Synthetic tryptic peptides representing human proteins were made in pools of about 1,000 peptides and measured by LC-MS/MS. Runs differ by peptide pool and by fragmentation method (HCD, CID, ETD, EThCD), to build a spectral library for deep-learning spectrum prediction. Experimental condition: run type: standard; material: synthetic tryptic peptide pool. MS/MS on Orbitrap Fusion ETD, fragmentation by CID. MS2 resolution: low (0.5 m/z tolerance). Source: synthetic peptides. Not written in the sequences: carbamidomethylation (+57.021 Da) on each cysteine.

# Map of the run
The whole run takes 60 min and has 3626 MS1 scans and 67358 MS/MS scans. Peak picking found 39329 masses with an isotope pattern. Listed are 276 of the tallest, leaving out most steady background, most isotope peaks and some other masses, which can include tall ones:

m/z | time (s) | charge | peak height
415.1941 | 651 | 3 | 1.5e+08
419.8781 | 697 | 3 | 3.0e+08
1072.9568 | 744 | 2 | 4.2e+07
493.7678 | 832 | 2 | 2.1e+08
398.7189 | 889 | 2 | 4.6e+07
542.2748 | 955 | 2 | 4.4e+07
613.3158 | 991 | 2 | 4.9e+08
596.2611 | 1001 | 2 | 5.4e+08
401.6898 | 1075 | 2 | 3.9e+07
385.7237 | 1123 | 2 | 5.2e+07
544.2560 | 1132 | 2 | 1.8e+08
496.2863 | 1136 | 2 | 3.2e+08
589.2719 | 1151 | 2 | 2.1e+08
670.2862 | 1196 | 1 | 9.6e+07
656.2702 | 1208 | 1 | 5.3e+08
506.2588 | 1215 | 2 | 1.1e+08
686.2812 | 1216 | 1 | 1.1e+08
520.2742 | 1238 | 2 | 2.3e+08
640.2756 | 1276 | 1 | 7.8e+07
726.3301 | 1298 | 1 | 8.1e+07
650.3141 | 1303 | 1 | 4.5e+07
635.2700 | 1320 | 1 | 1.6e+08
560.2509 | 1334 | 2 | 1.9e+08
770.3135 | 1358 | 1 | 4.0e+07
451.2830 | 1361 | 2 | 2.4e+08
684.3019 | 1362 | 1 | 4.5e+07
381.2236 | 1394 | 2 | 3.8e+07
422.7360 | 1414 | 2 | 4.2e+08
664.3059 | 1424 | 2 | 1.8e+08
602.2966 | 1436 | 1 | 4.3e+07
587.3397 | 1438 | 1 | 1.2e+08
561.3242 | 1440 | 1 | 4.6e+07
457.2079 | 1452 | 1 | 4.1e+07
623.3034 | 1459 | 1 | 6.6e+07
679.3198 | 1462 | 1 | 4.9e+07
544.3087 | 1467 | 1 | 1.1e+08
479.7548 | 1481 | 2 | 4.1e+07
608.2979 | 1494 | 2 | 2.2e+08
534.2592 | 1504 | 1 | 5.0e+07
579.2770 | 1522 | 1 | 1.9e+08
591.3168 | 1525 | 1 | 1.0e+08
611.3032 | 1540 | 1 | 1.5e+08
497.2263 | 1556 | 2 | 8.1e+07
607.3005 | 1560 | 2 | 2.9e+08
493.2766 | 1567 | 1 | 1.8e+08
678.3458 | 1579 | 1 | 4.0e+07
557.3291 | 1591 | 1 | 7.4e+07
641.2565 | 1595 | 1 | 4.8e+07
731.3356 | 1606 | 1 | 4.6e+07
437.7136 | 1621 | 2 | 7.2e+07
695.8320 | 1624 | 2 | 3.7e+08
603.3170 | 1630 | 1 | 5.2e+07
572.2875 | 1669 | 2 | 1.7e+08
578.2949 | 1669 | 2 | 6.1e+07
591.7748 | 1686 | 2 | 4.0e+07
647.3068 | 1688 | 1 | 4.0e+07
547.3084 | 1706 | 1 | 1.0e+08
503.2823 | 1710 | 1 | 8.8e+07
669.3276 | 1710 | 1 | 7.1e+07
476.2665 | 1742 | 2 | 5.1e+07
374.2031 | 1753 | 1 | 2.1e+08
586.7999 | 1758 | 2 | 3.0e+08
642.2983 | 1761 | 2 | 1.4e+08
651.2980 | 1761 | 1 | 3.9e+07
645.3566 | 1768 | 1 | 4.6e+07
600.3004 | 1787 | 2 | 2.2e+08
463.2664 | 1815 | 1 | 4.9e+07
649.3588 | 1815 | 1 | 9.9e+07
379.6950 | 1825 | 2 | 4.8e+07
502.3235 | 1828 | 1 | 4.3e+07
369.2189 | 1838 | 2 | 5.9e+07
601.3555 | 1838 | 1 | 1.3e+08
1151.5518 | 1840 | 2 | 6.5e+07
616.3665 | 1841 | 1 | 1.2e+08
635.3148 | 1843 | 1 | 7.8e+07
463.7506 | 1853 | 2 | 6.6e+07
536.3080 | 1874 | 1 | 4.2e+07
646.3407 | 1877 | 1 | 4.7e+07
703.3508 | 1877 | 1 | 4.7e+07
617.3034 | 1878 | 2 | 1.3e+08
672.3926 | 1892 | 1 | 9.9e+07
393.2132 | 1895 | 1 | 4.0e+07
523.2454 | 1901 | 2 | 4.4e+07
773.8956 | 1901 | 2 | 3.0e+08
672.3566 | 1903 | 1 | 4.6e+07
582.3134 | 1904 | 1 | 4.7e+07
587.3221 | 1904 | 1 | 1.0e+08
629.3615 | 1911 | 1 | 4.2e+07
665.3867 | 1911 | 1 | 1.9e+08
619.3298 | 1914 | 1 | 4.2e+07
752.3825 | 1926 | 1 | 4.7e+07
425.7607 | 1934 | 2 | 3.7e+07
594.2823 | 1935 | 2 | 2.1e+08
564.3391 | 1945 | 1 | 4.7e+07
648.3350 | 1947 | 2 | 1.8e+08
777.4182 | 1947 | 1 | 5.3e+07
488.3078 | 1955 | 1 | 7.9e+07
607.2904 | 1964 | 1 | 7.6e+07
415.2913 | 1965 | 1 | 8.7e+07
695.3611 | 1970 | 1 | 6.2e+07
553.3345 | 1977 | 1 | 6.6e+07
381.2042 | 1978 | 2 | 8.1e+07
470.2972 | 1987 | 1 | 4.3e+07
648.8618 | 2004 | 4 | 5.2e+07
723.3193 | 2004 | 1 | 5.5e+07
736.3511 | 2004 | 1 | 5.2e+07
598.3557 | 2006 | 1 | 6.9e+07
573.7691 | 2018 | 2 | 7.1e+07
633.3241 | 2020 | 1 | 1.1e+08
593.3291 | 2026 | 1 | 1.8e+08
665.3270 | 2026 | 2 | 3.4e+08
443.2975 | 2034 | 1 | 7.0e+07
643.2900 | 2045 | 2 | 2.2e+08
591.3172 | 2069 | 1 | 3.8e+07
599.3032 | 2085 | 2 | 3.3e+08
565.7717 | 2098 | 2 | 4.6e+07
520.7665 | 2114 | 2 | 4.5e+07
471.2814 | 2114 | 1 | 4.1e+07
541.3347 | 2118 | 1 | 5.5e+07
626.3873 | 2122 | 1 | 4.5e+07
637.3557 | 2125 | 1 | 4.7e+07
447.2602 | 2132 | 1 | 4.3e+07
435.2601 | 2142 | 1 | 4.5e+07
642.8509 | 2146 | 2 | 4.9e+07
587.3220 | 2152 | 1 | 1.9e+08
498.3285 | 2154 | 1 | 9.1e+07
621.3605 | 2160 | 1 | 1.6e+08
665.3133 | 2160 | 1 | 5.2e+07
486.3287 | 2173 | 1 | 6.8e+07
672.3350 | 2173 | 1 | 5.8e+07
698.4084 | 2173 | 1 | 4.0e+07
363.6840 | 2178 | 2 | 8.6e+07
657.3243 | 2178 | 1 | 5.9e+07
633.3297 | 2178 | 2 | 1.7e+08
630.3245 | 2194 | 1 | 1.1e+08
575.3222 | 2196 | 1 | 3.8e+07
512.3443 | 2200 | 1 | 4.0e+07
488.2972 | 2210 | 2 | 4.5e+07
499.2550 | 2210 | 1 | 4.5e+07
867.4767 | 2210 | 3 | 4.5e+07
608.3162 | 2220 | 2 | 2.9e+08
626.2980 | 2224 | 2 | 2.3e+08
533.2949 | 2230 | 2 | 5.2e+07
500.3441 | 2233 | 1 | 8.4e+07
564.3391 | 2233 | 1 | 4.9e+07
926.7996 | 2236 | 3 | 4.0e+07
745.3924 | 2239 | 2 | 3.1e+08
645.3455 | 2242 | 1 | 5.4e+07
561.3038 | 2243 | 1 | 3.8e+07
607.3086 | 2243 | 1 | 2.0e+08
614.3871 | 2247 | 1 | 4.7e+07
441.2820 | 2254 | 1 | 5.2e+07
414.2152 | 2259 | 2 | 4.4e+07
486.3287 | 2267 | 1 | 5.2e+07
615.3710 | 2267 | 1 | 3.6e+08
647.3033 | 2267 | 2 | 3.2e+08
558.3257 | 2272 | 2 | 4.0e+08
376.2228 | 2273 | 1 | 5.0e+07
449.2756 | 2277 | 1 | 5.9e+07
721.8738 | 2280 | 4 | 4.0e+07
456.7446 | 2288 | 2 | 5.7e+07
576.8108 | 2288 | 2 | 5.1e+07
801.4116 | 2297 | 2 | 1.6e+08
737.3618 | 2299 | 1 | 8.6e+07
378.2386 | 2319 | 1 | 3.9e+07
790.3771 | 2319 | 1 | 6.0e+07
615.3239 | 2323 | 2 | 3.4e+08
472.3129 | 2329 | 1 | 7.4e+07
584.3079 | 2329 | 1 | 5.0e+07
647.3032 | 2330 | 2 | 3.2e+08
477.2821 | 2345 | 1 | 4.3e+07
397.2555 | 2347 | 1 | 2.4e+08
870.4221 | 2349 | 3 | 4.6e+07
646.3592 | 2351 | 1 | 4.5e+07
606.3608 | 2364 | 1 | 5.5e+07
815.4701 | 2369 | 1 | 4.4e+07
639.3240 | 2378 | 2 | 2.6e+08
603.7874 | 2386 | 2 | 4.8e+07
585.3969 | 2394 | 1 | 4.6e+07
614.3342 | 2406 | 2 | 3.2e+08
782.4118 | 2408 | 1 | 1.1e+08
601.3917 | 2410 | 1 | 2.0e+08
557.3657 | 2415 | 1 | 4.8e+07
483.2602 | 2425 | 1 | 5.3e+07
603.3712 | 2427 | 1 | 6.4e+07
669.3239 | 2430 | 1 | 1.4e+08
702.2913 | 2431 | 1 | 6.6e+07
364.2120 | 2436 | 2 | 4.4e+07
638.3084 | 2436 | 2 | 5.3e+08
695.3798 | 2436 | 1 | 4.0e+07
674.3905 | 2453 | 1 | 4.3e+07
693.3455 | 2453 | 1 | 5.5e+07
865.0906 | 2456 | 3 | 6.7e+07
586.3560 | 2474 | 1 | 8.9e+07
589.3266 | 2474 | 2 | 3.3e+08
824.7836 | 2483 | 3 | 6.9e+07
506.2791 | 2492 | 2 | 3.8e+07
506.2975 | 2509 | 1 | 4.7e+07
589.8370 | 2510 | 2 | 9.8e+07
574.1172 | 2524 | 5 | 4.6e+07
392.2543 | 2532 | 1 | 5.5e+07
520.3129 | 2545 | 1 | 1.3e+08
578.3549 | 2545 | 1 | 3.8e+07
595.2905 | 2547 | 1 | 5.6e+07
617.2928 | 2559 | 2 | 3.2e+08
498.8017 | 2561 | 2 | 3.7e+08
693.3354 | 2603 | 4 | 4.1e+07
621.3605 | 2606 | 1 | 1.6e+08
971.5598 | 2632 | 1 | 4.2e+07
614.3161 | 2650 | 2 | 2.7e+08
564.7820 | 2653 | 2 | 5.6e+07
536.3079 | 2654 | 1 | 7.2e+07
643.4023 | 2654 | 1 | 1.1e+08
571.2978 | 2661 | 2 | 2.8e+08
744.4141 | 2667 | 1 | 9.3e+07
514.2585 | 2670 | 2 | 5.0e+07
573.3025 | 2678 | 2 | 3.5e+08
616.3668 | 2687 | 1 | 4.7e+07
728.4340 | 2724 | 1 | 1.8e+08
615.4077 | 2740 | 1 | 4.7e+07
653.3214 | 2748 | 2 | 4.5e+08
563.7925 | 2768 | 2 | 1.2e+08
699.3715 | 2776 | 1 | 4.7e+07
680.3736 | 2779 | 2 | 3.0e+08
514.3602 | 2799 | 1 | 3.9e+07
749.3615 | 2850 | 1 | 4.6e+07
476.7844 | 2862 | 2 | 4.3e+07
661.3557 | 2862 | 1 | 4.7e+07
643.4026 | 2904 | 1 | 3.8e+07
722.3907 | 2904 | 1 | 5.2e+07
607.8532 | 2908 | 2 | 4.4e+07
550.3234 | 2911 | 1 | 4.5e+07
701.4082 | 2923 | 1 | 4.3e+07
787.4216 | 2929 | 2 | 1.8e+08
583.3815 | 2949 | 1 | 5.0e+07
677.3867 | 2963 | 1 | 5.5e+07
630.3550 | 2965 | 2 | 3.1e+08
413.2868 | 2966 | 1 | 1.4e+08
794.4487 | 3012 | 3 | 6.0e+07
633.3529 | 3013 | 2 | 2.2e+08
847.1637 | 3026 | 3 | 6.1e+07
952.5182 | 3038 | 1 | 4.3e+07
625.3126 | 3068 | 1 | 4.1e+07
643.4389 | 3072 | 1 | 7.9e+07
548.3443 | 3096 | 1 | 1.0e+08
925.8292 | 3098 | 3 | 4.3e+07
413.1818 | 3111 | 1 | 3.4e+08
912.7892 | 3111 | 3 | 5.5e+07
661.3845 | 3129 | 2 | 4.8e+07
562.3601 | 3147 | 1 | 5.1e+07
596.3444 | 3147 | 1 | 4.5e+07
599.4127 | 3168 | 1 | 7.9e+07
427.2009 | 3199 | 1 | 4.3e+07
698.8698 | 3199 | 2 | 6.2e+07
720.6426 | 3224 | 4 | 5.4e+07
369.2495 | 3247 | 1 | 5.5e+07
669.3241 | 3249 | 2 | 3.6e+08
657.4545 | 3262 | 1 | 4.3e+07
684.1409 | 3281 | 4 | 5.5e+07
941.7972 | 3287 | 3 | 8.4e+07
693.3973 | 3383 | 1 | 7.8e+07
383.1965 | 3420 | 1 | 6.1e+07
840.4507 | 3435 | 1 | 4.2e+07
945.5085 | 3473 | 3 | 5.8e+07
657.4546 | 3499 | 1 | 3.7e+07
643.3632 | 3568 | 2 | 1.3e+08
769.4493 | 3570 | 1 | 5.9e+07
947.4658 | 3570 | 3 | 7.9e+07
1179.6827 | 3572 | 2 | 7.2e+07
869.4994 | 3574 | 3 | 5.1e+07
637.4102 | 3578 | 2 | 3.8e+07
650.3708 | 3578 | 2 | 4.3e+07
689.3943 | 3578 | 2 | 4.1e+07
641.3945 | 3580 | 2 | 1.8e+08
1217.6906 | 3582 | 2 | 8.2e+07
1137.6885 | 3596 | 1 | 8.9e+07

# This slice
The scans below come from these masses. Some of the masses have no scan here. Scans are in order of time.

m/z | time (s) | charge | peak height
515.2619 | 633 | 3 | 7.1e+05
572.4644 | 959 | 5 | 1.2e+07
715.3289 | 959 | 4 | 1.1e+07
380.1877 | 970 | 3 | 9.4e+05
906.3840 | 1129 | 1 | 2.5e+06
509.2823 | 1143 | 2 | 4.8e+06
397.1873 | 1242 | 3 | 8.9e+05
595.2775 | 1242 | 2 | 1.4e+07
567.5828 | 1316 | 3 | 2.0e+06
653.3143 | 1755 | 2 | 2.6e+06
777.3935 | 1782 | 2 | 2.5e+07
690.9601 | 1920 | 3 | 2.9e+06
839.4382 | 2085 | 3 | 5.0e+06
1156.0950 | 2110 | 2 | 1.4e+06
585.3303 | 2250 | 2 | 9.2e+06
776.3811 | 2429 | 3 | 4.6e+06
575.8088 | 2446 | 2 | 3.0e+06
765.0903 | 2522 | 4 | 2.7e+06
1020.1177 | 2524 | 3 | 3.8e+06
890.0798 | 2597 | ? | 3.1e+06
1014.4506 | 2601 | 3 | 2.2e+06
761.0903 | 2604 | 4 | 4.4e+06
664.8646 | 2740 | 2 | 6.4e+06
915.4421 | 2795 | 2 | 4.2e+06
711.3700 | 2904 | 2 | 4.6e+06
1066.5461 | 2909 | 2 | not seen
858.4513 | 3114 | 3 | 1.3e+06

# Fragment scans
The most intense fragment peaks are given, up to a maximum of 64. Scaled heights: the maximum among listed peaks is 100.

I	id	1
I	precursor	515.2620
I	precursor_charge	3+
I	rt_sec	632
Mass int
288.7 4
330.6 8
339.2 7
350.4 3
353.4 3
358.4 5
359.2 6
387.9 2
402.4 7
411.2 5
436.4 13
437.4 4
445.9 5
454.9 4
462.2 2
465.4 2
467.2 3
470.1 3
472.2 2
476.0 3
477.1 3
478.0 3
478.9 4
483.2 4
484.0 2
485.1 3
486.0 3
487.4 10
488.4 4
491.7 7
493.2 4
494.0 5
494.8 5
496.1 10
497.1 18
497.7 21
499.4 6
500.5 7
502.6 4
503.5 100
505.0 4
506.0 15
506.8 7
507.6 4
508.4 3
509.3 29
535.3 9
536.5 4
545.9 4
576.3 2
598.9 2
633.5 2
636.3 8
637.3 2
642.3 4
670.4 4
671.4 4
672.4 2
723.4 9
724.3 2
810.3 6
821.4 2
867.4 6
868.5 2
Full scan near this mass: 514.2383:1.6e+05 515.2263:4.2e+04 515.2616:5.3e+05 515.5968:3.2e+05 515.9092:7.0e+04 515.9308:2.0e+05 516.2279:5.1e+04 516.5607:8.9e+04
Rank 1: PLHNNTGSSTVTTSK
Confidence: high, 99%
Labelled peaks: 436.4 y4, 535.3 y5 +V, 636.3 y6 +T, 723.4 y7 +S, 810.3 y8 +S, 867.4 y9 +G, 462.2 b4, 576.3 b5 +N, 821.4 b8 +TGS, 509.3 parent-H2O³⁺, 437.4 y4 iso1, 536.5 y5 iso1, 637.3 y6 iso1, 724.3 y7 iso1, 868.5 y9 iso1

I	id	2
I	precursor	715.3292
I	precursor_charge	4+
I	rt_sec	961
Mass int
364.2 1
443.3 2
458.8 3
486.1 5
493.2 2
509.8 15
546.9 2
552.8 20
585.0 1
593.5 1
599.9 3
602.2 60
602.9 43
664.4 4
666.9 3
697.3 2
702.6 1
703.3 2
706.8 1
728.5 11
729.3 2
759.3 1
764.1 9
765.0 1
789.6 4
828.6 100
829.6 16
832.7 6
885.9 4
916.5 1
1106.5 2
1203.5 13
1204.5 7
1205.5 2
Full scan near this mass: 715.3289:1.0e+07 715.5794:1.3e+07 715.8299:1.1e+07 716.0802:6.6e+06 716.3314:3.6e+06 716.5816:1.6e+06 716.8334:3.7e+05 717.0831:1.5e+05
Rank 1: RHLATHAEPGQEQAEPPQECVECGK
Confidence: fairly high, 90%
Labelled peaks: 1203.5 y10, 602.2 y10²⁺, 666.9 y11²⁺ +E, 458.8 b8²⁺, 599.9 b11²⁺ +PGQ, 664.4 b12²⁺ +E, 728.5 b13²⁺ +Q, 486.1 b13³⁺, 764.1 b14²⁺ +A, 509.8 b14³⁺, 828.6 b15²⁺ +E, 552.8 b15³⁺, 703.3 b19³⁺, 789.6 b21³⁺ +CV, 832.7 b22³⁺ +E, 1204.5 y10 iso1

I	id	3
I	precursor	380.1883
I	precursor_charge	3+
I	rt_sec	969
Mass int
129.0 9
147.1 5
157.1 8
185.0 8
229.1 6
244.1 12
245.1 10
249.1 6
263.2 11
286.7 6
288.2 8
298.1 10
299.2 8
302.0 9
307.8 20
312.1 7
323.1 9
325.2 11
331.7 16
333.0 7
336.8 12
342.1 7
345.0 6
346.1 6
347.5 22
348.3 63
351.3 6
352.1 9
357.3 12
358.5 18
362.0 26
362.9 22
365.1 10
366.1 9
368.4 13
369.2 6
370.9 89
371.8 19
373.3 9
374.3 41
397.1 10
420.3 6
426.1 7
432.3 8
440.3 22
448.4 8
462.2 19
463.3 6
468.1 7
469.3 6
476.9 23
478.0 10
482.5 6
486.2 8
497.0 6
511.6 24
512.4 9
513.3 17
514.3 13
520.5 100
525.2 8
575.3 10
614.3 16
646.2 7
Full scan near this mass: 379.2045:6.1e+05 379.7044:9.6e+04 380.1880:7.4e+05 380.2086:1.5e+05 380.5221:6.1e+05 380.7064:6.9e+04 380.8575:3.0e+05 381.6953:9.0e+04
Rank 1: VCHQPCIPK
Confidence: high, 99%
Labelled peaks: 147.1 y1 +K, 244.1 y2 +P, 357.3 y3 +I, 614.3 y5 +PC, 307.8 y5²⁺, 440.3 y7²⁺ +HQ, 520.5 y8²⁺ +C, 397.1 b3 +VCH, 525.2 b4 +Q, 263.2 b4²⁺, 448.4 b7²⁺ +PCI, 374.3 parent-H2O³⁺

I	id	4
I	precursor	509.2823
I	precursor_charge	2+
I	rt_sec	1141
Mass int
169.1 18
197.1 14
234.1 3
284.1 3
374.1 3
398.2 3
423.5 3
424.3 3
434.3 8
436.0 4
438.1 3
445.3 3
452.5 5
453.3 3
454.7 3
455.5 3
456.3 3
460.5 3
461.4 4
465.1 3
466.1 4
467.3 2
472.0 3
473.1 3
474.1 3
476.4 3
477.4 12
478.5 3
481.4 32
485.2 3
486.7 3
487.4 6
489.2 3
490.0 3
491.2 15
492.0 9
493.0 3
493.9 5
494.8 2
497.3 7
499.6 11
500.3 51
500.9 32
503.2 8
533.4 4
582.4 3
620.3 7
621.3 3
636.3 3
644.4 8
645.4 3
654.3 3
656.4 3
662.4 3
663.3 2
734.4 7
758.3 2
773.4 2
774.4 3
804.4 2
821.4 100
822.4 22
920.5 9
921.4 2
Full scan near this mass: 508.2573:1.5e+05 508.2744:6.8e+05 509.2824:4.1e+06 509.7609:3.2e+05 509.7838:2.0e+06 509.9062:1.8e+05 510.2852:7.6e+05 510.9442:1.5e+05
Rank 1: PVSNSVSLSK
Confidence: high, 99%
Labelled peaks: 234.1 y2 +SK, 434.3 y4 +SL, 533.4 y5 +V, 620.3 y6 +S, 734.4 y7 +N, 821.4 y8 +S, 920.5 y9 +V, 197.1 b2 +PV, 284.1 b3 +S, 398.2 b4 +N, 485.2 b5 +S, 804.4 y8-NH3, 654.3 b7-NH3, 169.1 a2, 500.3 parent-H2O²⁺, 621.3 y6 iso1, 822.4 y8 iso1, 921.4 y9 iso1

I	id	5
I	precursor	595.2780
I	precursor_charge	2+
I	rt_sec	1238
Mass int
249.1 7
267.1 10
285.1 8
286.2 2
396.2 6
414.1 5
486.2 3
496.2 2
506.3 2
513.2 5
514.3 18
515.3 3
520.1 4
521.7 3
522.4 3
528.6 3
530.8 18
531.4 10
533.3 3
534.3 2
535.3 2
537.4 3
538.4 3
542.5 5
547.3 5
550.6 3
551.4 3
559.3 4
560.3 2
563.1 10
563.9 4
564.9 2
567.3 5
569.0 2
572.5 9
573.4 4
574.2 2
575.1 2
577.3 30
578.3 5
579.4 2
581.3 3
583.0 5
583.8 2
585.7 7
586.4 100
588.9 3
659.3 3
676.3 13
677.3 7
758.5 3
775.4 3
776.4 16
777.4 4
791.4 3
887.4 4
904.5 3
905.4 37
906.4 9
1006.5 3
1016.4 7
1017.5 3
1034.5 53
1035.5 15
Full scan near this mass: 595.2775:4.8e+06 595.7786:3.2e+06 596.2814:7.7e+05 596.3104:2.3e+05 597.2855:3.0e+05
Rank 1: ERLDYVEEH
Confidence: high, 99%
Labelled peaks: 285.1 y2 +EH, 414.1 y3 +E, 513.2 y4 +V, 676.3 y5 +Y, 791.4 y6 +D, 904.5 y7 +L, 530.8 y8²⁺ +R, 514.3 b4, 776.4 b6 +YV, 905.4 b7 +E, 1034.5 b8 +E, 267.1 y2-H2O, 496.2 b4-H2O, 659.3 b5-H2O, 887.4 b7-H2O, 1016.4 b8-H2O, 1006.5 a8, 586.4 parent-H2O²⁺, 515.3 b4 iso1, 777.4 b6 iso1, 906.4 b7 iso1, 1035.5 b8 iso1

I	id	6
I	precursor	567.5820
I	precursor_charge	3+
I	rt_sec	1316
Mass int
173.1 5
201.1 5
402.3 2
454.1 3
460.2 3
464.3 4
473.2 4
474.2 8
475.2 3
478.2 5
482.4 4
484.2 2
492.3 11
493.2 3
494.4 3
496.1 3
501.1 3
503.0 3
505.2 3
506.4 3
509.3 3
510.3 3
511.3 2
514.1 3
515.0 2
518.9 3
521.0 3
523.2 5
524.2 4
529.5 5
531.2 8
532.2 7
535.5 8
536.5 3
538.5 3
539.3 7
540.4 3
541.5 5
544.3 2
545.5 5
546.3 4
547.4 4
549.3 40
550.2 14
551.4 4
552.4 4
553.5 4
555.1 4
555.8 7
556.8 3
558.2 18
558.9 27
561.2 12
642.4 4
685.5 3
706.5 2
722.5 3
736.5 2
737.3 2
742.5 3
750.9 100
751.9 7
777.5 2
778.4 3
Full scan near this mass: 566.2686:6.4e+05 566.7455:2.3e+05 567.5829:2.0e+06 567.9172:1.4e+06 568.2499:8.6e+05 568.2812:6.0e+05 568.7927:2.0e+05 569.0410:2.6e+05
Rank 1: SLGCWHGGEDEAAPSK
Confidence: high, 99%
Labelled peaks: 402.3 y4, 473.2 y5 +A, 549.3 y11²⁺, 750.9 y14²⁺ +GCW, 201.1 b2 +SL

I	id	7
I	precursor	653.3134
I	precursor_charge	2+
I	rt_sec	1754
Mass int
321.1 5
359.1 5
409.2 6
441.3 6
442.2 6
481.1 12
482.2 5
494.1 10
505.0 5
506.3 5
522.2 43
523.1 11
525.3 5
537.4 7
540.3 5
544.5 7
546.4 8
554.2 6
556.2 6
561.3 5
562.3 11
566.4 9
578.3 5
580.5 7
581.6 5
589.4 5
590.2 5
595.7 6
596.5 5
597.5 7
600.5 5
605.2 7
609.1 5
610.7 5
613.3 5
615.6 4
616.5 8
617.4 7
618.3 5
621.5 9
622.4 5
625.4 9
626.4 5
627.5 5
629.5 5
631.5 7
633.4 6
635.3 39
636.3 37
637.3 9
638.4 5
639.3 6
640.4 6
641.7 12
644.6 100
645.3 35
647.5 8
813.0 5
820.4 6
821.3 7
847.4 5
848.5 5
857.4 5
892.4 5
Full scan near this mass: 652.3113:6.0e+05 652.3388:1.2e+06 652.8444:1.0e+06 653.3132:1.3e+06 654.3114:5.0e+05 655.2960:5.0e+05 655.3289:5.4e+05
Rank 1: DVQAAAHGDFFK
Confidence: high, 98%
Labelled peaks: 441.3 y3 +FFK, 613.3 y5 +GD, 821.3 y7 +AH, 892.4 y8 +A, 546.4 y10²⁺ +QA, 847.4 b9-H2O, 644.6 parent-H2O²⁺

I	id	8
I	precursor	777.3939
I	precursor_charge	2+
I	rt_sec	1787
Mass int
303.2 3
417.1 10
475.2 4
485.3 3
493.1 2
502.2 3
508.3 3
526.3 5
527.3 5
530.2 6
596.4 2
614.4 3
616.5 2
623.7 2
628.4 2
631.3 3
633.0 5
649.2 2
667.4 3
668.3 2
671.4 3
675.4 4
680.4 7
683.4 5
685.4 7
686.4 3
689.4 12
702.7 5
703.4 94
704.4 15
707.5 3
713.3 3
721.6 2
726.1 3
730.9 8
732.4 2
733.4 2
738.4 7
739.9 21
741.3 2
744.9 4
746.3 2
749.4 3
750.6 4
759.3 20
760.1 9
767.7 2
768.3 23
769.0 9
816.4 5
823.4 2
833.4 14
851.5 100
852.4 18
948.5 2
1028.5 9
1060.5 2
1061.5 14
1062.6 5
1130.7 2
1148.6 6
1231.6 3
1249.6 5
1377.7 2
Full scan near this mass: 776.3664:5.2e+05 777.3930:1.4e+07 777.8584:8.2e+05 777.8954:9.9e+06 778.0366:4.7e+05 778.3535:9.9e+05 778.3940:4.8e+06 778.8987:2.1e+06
Rank 1: ISHTSPDIPLSTQTG
Confidence: high, 99%
Labelled peaks: 493.1 y5, 703.4 y7 +PL, 816.4 y8 +I, 1028.5 y10 +PD, 526.3 b5, 738.4 b7 +PD, 851.5 b8 +I, 948.5 b9 +P, 1061.5 b10 +L, 1148.6 b11 +S, 1249.6 b12 +T, 1377.7 b13 +Q, 689.4 b13²⁺, 739.9 b14²⁺ +T, 475.2 y5-H2O, 685.4 y7-H2O, 508.3 b5-H2O, 833.4 b8-H2O, 1130.7 b11-H2O, 1231.6 b12-H2O, 768.3 parent-H2O²⁺, 704.4 y7 iso1, 852.4 b8 iso1, 1062.6 b10 iso1

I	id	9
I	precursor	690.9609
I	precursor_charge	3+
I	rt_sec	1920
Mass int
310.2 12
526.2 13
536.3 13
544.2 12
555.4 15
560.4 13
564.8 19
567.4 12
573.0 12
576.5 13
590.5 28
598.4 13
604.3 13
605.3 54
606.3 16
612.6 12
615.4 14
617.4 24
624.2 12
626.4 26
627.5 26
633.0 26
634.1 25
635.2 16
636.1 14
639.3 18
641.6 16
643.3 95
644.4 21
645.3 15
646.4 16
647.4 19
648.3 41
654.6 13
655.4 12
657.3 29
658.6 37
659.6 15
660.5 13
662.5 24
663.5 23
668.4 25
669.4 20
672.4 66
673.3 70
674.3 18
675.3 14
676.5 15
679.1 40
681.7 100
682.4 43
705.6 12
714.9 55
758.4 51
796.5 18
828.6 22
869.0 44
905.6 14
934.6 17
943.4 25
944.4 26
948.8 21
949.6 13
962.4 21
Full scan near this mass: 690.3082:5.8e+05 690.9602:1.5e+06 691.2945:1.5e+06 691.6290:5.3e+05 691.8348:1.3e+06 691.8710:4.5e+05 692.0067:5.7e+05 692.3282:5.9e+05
Rank 1: SSCPVHDCPSWDPERLE
Confidence: high, 99%
Labelled peaks: 643.3 y5, 758.4 y6 +D, 944.4 y7 +W, 869.0 y14²⁺, 948.8 y15²⁺ +C, 943.4 b8, 657.3 b11²⁺ +PSW, 714.9 b12²⁺ +D, 962.4 b16²⁺, 648.3 b11-H2O²⁺, 644.4 y5 iso1

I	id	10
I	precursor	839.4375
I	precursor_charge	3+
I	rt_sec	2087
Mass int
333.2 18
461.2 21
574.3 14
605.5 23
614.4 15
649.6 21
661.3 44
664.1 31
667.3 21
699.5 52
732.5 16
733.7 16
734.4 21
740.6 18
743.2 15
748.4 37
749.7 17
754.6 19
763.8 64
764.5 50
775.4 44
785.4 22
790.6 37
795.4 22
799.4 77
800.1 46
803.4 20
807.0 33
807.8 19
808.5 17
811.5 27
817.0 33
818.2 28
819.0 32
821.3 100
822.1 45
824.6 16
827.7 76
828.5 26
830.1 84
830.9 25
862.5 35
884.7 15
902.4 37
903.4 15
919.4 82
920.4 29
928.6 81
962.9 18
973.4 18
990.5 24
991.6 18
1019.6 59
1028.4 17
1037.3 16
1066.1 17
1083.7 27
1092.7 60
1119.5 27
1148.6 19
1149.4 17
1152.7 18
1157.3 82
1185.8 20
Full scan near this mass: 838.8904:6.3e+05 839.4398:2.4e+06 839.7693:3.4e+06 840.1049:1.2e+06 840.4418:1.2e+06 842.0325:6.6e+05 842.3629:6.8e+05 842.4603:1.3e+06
Rank 1: LVTETLQQASRVAEAGNSSIQEGK
Confidence: high, 99%
Labelled peaks: 333.2 y3 +EGK, 461.2 y4 +Q, 574.3 y5 +I, 661.3 y6 +S, 748.4 y7 +S, 862.5 y8 +N, 919.4 y9 +G, 990.5 y10 +A, 1119.5 y11 +E, 1152.7 y22²⁺, 785.4 b7, 614.4 b11²⁺, 664.1 b12²⁺ +V, 699.5 b13²⁺ +A, 763.8 b14²⁺ +E, 799.4 b15²⁺ +A, 928.6 b18²⁺ +GNS, 1092.7 b21²⁺ +SIQ, 1157.3 b22²⁺ +E, 1185.8 b23²⁺ +G, 973.4 y10-NH3, 1083.7 b21-H2O²⁺, 1028.4 b20²⁺ or y20-H2O²⁺, 920.4 y9 iso1, 991.6 y10 iso1

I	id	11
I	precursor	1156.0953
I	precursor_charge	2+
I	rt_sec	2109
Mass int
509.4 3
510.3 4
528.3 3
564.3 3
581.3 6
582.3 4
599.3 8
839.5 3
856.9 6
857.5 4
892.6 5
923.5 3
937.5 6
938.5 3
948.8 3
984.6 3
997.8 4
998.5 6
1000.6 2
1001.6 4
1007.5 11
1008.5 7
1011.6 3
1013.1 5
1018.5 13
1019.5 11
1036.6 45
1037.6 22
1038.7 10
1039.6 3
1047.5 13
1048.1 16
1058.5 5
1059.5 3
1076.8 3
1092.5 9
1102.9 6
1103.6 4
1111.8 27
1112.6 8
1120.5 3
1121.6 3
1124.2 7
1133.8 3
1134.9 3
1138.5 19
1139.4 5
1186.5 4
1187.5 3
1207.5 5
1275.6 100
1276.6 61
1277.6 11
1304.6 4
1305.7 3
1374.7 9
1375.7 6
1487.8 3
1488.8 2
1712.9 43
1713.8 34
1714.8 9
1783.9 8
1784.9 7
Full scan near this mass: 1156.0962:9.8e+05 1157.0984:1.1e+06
Rank 1: ASQGALAPQLVPGNPAGHAEQVQA
Confidence: high, 99%
Labelled peaks: 839.5 y8, 1007.5 y10 +PA, 1121.6 y11 +N, 1275.6 y13 +PG, 1374.7 y14 +V, 1487.8 y15 +L, 1712.9 y17 +PQ, 856.9 y17²⁺, 1783.9 y18 +A, 984.6 y20²⁺ +AL, 1013.1 y21²⁺ +G, 1120.5 y23²⁺ +SQ, 528.3 b6, 599.3 b7 +A, 937.5 b10 +PQL, 1036.6 b11 +V, 1304.6 b14 +PGN, 1047.5 b22²⁺, 1103.6 y11-H2O, 510.3 b6-H2O, 581.3 b7-H2O, 1018.5 b11-H2O, 1111.8 b23²⁺ or y23-H2O²⁺, 938.5 b10 iso1, 1037.6 b11 iso1, 1276.6 y13 iso1, 1305.7 b14 iso1, 1375.7 y14 iso1, 1488.8 y15 iso1, 1713.8 y17 iso1, 1784.9 y18 iso1

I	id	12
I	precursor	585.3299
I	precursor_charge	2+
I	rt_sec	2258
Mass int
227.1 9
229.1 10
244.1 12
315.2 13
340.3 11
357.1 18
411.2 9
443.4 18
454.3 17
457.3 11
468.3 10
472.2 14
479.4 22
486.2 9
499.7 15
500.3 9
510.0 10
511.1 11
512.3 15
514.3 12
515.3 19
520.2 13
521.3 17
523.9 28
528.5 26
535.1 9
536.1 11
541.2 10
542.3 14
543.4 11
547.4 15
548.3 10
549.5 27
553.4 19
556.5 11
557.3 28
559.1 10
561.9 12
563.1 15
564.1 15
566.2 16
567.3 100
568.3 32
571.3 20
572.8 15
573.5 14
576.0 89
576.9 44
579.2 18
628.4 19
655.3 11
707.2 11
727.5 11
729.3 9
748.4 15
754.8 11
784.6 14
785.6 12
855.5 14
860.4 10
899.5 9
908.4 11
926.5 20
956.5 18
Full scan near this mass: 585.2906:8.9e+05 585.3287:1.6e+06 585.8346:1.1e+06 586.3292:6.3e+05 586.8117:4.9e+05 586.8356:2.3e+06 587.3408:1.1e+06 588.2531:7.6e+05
Rank 1: GGVGGDVLSLAPK
Confidence: high, 99%
Labelled peaks: 244.1 y2 +PK, 315.2 y3 +A, 515.3 y5 +SL, 628.4 y6 +L, 727.5 y7 +V, 899.5 y9 +GD, 956.5 y10 +G, 528.5 y11²⁺ +V, 542.3 b7, 655.3 b8 +L, 855.5 b10 +SL, 926.5 b11 +A, 411.2 y4-NH3, 908.4 b11-H2O, 576.0 parent-H2O²⁺

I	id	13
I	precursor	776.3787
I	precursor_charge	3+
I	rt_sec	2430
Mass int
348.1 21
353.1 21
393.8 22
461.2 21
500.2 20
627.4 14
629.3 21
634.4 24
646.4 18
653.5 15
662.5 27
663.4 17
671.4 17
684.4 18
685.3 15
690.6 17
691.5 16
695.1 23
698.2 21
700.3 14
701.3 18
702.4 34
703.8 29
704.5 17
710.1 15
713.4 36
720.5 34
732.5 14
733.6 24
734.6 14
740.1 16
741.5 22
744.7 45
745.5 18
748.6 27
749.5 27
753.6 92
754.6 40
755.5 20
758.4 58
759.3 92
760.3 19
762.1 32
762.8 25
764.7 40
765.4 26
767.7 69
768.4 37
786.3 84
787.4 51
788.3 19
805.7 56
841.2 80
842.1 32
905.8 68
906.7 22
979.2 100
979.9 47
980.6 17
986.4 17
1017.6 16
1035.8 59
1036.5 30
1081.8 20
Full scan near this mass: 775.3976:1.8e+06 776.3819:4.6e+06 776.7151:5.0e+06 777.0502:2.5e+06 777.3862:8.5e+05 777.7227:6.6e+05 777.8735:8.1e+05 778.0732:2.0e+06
Rank 1: EQIFEASQAHLSTVPGSHIFE
Confidence: high, 99%
Labelled peaks: 786.3 y7, 393.8 y7²⁺, 986.4 y9 +TV, 698.2 y13²⁺, 762.1 y14²⁺ +Q, 805.7 y15²⁺ +S, 841.2 y16²⁺ +A, 905.8 y17²⁺ +E, 979.2 y18²⁺ +F, 1035.8 y19²⁺ +I, 733.6 y20³⁺ +Q, 353.1 b3-H2O, 500.2 b4-H2O, 629.3 b5-H2O, 700.3 b6-H2O, 701.3 b6-NH3, 662.5 y12²⁺ or b12-H2O²⁺, 671.4 b12²⁺ or y6-H2O, 787.4 y7 iso1

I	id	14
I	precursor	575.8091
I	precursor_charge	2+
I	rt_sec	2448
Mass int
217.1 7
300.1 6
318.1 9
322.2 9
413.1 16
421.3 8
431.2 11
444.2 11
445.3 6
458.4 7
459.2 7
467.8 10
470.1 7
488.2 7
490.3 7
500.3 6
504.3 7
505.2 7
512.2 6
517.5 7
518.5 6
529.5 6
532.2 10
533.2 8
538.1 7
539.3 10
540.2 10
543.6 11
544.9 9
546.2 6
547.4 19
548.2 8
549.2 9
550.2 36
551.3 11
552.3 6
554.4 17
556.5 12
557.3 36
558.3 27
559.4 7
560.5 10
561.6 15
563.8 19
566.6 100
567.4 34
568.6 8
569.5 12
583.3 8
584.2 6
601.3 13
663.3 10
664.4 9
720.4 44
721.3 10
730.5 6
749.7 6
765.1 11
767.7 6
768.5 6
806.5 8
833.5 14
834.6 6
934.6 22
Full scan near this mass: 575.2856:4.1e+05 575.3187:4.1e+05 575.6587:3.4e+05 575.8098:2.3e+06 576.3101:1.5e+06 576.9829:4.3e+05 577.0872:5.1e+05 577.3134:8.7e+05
Rank 1: SETLGIEVFR
Confidence: high, 99%
Labelled peaks: 322.2 y2 +FR, 421.3 y3 +V, 550.2 y4 +E, 663.3 y5 +I, 720.4 y6 +G, 833.5 y7 +L, 934.6 y8 +T, 467.8 y8²⁺, 217.1 b2 +SE, 318.1 b3 +T, 431.2 b4 +L, 488.2 b5 +G, 601.3 b6 +I, 730.5 b7 +E, 300.1 b3-H2O, 413.1 b4-H2O, 470.1 b5-H2O, 583.3 b6-H2O, 532.2 y4-H2O or y9²⁺, 566.6 parent-H2O²⁺, 551.3 y4 iso1, 721.3 y6 iso1, 834.6 y7 iso1

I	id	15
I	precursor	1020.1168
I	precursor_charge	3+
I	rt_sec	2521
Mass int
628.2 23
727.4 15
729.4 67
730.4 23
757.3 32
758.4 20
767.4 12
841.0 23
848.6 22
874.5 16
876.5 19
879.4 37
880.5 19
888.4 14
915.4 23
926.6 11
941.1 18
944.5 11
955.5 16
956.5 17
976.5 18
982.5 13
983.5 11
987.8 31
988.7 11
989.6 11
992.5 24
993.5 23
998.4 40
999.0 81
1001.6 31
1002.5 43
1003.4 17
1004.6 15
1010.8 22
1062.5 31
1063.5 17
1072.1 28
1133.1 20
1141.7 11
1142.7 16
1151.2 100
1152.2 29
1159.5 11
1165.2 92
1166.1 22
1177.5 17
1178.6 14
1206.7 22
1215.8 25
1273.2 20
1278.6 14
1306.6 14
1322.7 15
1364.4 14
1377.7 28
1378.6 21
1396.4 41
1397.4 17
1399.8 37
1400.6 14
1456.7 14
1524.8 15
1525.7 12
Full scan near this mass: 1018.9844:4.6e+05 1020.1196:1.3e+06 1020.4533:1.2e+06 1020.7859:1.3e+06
Rank 1: HEM[Oxidation]VDEPPVVCSHFAEDFWPEQDIK at M+1
Confidence: high, 99%
Labelled peaks: 729.4 y6, 915.4 y7 +W, 1062.5 y8 +F, 1177.5 y9 +D, 1306.6 y10 +E, 1377.7 y11 +A, 1524.8 y12 +F, 1151.2 y19²⁺, 1215.8 y20²⁺ +E, 1273.2 y21²⁺ +D, 1322.7 y22²⁺ +V, 1396.4 y23²⁺ +M[Oxidation], 628.2 b5, 757.3 b6 +E, 767.4 b13²⁺, 841.0 b14²⁺ +F, 876.5 b15²⁺ +A, 941.1 b16²⁺ +E, 998.4 b17²⁺ +D, 1072.1 b18²⁺ +F, 1165.2 b19²⁺ +W, 1399.8 b23²⁺, 1159.5 y9-H2O, 730.4 y6 iso1, 758.4 b6 iso1, 1063.5 y8 iso1, 1178.6 y9 iso1, 1378.6 y11 iso1, 1525.7 y12 iso1

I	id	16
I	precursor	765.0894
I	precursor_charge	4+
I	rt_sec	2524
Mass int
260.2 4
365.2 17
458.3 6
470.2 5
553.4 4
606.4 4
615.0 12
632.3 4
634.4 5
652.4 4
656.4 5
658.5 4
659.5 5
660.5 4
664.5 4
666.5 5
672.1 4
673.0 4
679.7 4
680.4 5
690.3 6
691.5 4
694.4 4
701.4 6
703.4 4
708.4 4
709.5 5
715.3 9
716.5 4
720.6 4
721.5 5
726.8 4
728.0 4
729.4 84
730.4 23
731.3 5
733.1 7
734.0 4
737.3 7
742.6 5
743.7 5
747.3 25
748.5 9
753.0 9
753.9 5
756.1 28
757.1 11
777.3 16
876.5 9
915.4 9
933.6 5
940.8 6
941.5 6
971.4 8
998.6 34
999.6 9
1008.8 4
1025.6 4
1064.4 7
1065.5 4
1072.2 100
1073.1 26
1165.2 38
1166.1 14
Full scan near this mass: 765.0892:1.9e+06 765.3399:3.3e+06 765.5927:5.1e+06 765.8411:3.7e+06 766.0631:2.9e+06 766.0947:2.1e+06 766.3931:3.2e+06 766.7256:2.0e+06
Rank 1: HEM[Oxidation]VDEPPVVCSHFAEDFWPEQDIK
Confidence: fairly high, 90%
Labelled peaks: 260.2 y2 +IK, 632.3 y5 +EQD, 729.4 y6 +P, 365.2 y6²⁺, 915.4 y7 +W, 876.5 b15²⁺, 998.6 b17²⁺ +ED, 1072.2 b18²⁺ +F, 715.3 b18³⁺, 1165.2 b19²⁺ +W, 777.3 b19³⁺, 971.4 b24³⁺, 730.4 y6 iso1

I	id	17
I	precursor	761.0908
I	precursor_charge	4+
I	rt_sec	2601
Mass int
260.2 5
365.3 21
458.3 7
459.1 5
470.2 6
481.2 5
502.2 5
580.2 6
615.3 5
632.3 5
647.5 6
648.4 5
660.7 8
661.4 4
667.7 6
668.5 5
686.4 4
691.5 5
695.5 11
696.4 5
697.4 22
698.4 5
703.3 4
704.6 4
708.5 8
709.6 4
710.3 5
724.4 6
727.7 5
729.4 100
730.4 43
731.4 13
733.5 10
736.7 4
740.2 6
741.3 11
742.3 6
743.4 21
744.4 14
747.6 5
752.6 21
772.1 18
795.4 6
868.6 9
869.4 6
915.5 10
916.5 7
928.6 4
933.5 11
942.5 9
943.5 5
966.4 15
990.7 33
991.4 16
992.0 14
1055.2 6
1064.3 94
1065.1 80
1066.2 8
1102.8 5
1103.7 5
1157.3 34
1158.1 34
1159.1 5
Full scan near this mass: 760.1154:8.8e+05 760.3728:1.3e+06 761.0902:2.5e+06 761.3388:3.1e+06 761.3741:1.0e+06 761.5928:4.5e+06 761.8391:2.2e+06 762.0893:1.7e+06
Against scan 16, the neutral mass is about 15.99 Da lighter. Shared peaks include that scan's y2, y5, y6, y6²⁺ and y7. Shifted by that mass, divided by the ion's charge: that scan's b15²⁺ to 868.6, b17²⁺ to 990.7, b18²⁺ to 1064.3, b19²⁺ to 1157.3, b19³⁺ to 772.1.
Rank 1: HEMVDEPPVVCSHFAEDFWPEQDIK
Confidence: fairly high, 90%
Labelled peaks: 260.2 y2 +IK, 632.3 y5 +EQD, 729.4 y6 +P, 365.3 y6²⁺, 915.5 y7 +W, 458.3 y7²⁺, 1102.8 y18²⁺, 741.3 b6, 868.6 b15²⁺, 990.7 b17²⁺ +ED, 1064.3 b18²⁺ +F, 1157.3 b19²⁺ +W, 772.1 b19³⁺, 615.3 y5-NH3, 730.4 y6 iso1, 742.3 b6 iso1, 916.5 y7 iso1

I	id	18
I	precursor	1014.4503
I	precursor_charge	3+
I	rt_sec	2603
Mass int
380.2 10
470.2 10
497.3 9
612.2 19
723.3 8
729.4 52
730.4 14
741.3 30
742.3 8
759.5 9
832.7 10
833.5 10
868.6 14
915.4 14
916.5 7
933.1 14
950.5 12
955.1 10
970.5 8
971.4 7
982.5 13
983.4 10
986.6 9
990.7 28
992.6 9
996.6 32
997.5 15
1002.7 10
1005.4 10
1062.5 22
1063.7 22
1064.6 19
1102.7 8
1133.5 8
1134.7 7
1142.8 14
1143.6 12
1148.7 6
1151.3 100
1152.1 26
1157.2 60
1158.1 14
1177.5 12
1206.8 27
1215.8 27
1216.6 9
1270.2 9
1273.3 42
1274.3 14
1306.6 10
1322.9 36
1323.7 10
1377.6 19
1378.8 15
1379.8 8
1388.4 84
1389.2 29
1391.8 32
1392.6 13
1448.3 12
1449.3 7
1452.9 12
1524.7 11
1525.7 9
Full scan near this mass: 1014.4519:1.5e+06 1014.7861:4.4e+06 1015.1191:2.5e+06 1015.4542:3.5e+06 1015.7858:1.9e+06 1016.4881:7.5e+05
The same neutral mass as scan 17, at another charge and at about the same time. Recurring here: scan 17's b6, b15²⁺, b17²⁺, b19²⁺, y6, y7 and y18²⁺.
Rank 1: HEMVDEPPVVCSHFAEDFWPEQDIK
Confidence: high, 99%
Labelled peaks: 729.4 y6, 915.4 y7 +W, 1062.5 y8 +F, 1177.5 y9 +D, 1306.6 y10 +E, 1377.6 y11 +A, 1524.7 y12 +F, 955.1 y15²⁺ +CSH, 1102.7 y18²⁺ +PVV, 1151.3 y19²⁺ +P, 1215.8 y20²⁺ +E, 1273.3 y21²⁺ +D, 1322.9 y22²⁺ +V, 1388.4 y23²⁺ +M, 1452.9 y24²⁺ +E, 497.3 b4, 612.2 b5 +D, 741.3 b6 +E, 1133.5 b10, 759.5 b13²⁺ +CSH, 832.7 b14²⁺ +F, 868.6 b15²⁺ +A, 933.1 b16²⁺ +E, 990.7 b17²⁺ +D, 1157.2 b19²⁺ +FW, 1270.2 b21²⁺ +PE, 1391.8 b23²⁺ +QD, 1448.3 b24²⁺ +I, 380.2 b3-H2O, 723.3 b6-H2O, 730.4 y6 iso1, 742.3 b6 iso1, 916.5 y7 iso1, 1134.7 b10 iso1, 1378.8 y11 iso1, 1525.7 y12 iso1

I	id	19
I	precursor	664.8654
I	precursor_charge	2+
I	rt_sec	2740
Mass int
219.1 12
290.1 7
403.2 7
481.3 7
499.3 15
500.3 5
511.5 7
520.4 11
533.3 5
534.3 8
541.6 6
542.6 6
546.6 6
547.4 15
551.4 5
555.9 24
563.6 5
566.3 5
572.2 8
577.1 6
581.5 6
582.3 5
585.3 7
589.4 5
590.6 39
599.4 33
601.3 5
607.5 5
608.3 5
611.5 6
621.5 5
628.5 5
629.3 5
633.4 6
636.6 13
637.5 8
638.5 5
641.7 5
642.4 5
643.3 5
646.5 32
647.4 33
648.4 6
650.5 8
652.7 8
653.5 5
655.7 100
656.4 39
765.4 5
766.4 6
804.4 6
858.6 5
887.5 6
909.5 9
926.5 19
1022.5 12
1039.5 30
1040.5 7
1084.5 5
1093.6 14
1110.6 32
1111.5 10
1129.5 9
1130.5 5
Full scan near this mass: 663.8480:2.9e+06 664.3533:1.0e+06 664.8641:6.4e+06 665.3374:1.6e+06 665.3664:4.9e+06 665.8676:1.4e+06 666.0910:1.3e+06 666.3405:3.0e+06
Rank 1: QAEIAHLYIASL
Confidence: high, 99%
Labelled peaks: 219.1 y2 +SL, 290.1 y3 +A, 403.2 y4 +I, 566.3 y5 +Y, 887.5 y8 +AHL, 1129.5 y10 +EI, 926.5 b8, 1039.5 b9 +I, 520.4 b9²⁺, 1110.6 b10 +A, 555.9 b10²⁺, 599.4 b11²⁺ +S, 633.4 b6-NH3, 909.5 b8-NH3, 1022.5 b9-NH3, 1093.6 b10-NH3, 655.7 parent-H2O²⁺, 1040.5 b9 iso1, 1111.5 b10 iso1, 1130.5 y10 iso1

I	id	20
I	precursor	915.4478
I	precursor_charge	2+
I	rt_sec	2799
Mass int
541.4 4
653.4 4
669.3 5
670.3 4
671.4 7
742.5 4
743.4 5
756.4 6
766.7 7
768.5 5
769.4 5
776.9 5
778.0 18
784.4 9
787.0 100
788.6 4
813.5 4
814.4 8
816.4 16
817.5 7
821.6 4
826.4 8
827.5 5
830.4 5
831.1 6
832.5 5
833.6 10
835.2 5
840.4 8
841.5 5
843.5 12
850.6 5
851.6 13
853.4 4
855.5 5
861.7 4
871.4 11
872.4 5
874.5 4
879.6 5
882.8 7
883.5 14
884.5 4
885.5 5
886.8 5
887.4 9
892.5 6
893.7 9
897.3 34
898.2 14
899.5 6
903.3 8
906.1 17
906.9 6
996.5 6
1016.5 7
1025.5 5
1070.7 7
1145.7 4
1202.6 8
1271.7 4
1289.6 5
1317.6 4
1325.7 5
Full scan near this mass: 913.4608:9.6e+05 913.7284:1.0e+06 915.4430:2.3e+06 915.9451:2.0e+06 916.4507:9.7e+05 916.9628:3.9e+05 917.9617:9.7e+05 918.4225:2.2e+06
Rank 1: GSLPGTDWTVFQINHSA
Confidence: high, 99%
Labelled peaks: 541.4 y5, 669.3 y6 +Q, 816.4 y7 +F, 1016.5 y9 +TV, 1202.6 y10 +W, 1317.6 y11 +D, 787.0 y14²⁺ +PGT, 843.5 y15²⁺ +L, 814.4 b8, 1289.6 b12, 778.0 y14-H2O²⁺, 897.3 b9-H2O, 996.5 b10-H2O, 1271.7 b12-H2O, 817.5 y7 iso1, 898.2 b9-H2O iso1

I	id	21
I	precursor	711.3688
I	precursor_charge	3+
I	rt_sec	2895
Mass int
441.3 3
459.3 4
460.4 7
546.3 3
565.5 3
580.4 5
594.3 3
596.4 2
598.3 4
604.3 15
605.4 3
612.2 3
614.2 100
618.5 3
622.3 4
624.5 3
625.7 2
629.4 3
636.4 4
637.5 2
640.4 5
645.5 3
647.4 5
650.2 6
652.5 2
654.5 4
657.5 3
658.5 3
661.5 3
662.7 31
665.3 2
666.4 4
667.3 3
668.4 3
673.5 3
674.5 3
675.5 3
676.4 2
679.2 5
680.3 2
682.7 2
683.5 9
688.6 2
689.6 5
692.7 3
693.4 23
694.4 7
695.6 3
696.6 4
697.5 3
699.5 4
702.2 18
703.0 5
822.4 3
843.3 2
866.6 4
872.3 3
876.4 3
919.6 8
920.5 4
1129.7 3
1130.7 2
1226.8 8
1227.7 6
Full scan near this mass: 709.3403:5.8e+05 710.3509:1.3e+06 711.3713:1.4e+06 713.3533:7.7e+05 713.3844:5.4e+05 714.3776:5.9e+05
Rank 1: LRLYM[Oxidation]PDPKQSVLWDTPG
Confidence: low, 45%
Labelled peaks: 614.2 y11²⁺, 546.3 b4, 693.4 b5 +M[Oxidation], 662.7 y12-H2O²⁺, 694.4 b5 iso1

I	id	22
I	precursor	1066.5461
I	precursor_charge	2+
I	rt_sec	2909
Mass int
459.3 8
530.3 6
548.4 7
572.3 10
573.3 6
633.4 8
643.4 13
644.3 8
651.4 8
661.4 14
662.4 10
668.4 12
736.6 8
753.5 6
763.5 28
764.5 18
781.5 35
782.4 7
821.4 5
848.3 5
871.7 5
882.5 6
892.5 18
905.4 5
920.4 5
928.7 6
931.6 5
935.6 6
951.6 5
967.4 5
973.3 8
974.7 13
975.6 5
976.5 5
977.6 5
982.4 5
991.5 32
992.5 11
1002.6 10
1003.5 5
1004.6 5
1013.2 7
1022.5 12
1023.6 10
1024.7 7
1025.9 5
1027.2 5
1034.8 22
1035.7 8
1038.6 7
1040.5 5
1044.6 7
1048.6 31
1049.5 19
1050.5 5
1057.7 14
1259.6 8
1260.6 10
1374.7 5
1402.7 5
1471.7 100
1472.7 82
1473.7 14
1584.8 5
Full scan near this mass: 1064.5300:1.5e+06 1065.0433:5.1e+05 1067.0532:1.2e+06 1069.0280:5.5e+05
Rank 1: LYIASLPDPQEATACLELK
Confidence: high, 98%
Labelled peaks: 905.4 y8, 1034.8 y9 +E, 1259.6 y11 +PQ, 1374.7 y12 +D, 1471.7 y13 +P, 736.6 y13²⁺, 1584.8 y14 +L, 928.7 y17²⁺ +IAS, 548.4 b5, 661.4 b6 +L, 530.3 b5-H2O, 643.4 b6-H2O, 633.4 a6, 1057.7 parent-H2O²⁺, 1035.7 y9 iso1, 1472.7 y13 iso1

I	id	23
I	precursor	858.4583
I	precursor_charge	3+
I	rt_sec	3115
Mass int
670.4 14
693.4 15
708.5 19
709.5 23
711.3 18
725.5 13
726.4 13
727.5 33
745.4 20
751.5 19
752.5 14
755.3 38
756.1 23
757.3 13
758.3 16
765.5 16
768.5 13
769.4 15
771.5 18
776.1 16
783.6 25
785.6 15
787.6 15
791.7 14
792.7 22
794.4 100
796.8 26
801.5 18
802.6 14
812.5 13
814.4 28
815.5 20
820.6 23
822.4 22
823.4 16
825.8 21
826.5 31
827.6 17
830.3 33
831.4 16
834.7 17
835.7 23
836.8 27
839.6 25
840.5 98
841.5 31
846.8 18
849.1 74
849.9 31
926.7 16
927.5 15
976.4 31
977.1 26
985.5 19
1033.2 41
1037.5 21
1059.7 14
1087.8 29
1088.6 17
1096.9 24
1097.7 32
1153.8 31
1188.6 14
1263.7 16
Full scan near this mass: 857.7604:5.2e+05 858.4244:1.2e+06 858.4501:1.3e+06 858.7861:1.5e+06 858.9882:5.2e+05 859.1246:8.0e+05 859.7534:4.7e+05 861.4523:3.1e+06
Rank 1: no peptide assigned

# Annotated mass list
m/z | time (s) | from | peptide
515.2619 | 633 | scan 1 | PLHNNTGSSTVTTSK
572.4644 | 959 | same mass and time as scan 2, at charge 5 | RHLATHAEPGQEQAEPPQECVECGK
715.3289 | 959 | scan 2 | RHLATHAEPGQEQAEPPQECVECGK
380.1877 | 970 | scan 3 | VCHQPCIPK
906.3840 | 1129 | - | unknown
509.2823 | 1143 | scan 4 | PVSNSVSLSK
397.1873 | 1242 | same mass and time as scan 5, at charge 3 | ERLDYVEEH
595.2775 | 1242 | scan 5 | ERLDYVEEH
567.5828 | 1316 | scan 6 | SLGCWHGGEDEAAPSK
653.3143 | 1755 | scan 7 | DVQAAAHGDFFK
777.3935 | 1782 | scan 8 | ISHTSPDIPLSTQTG
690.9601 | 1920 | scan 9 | SSCPVHDCPSWDPERLE
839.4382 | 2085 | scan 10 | LVTETLQQASRVAEAGNSSIQEGK
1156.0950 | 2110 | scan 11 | ASQGALAPQLVPGNPAGHAEQVQA
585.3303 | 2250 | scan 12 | GGVGGDVLSLAPK
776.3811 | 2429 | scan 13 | EQIFEASQAHLSTVPGSHIFE
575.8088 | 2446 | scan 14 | SETLGIEVFR
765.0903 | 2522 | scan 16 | HEM[Oxidation]VDEPPVVCSHFAEDFWPEQDIK
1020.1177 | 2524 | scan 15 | HEM[Oxidation]VDEPPVVCSHFAEDFWPEQDIK at M+1
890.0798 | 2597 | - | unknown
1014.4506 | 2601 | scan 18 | HEMVDEPPVVCSHFAEDFWPEQDIK
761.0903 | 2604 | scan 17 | HEMVDEPPVVCSHFAEDFWPEQDIK
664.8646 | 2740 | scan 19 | QAEIAHLYIASL
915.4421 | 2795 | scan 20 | GSLPGTDWTVFQINHSA
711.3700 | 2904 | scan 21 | LRLYM[Oxidation]PDPKQSVLWDTPG (only a guess)
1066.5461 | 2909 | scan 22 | LYIASLPDPQEATACLELK
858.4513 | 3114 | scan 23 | unknown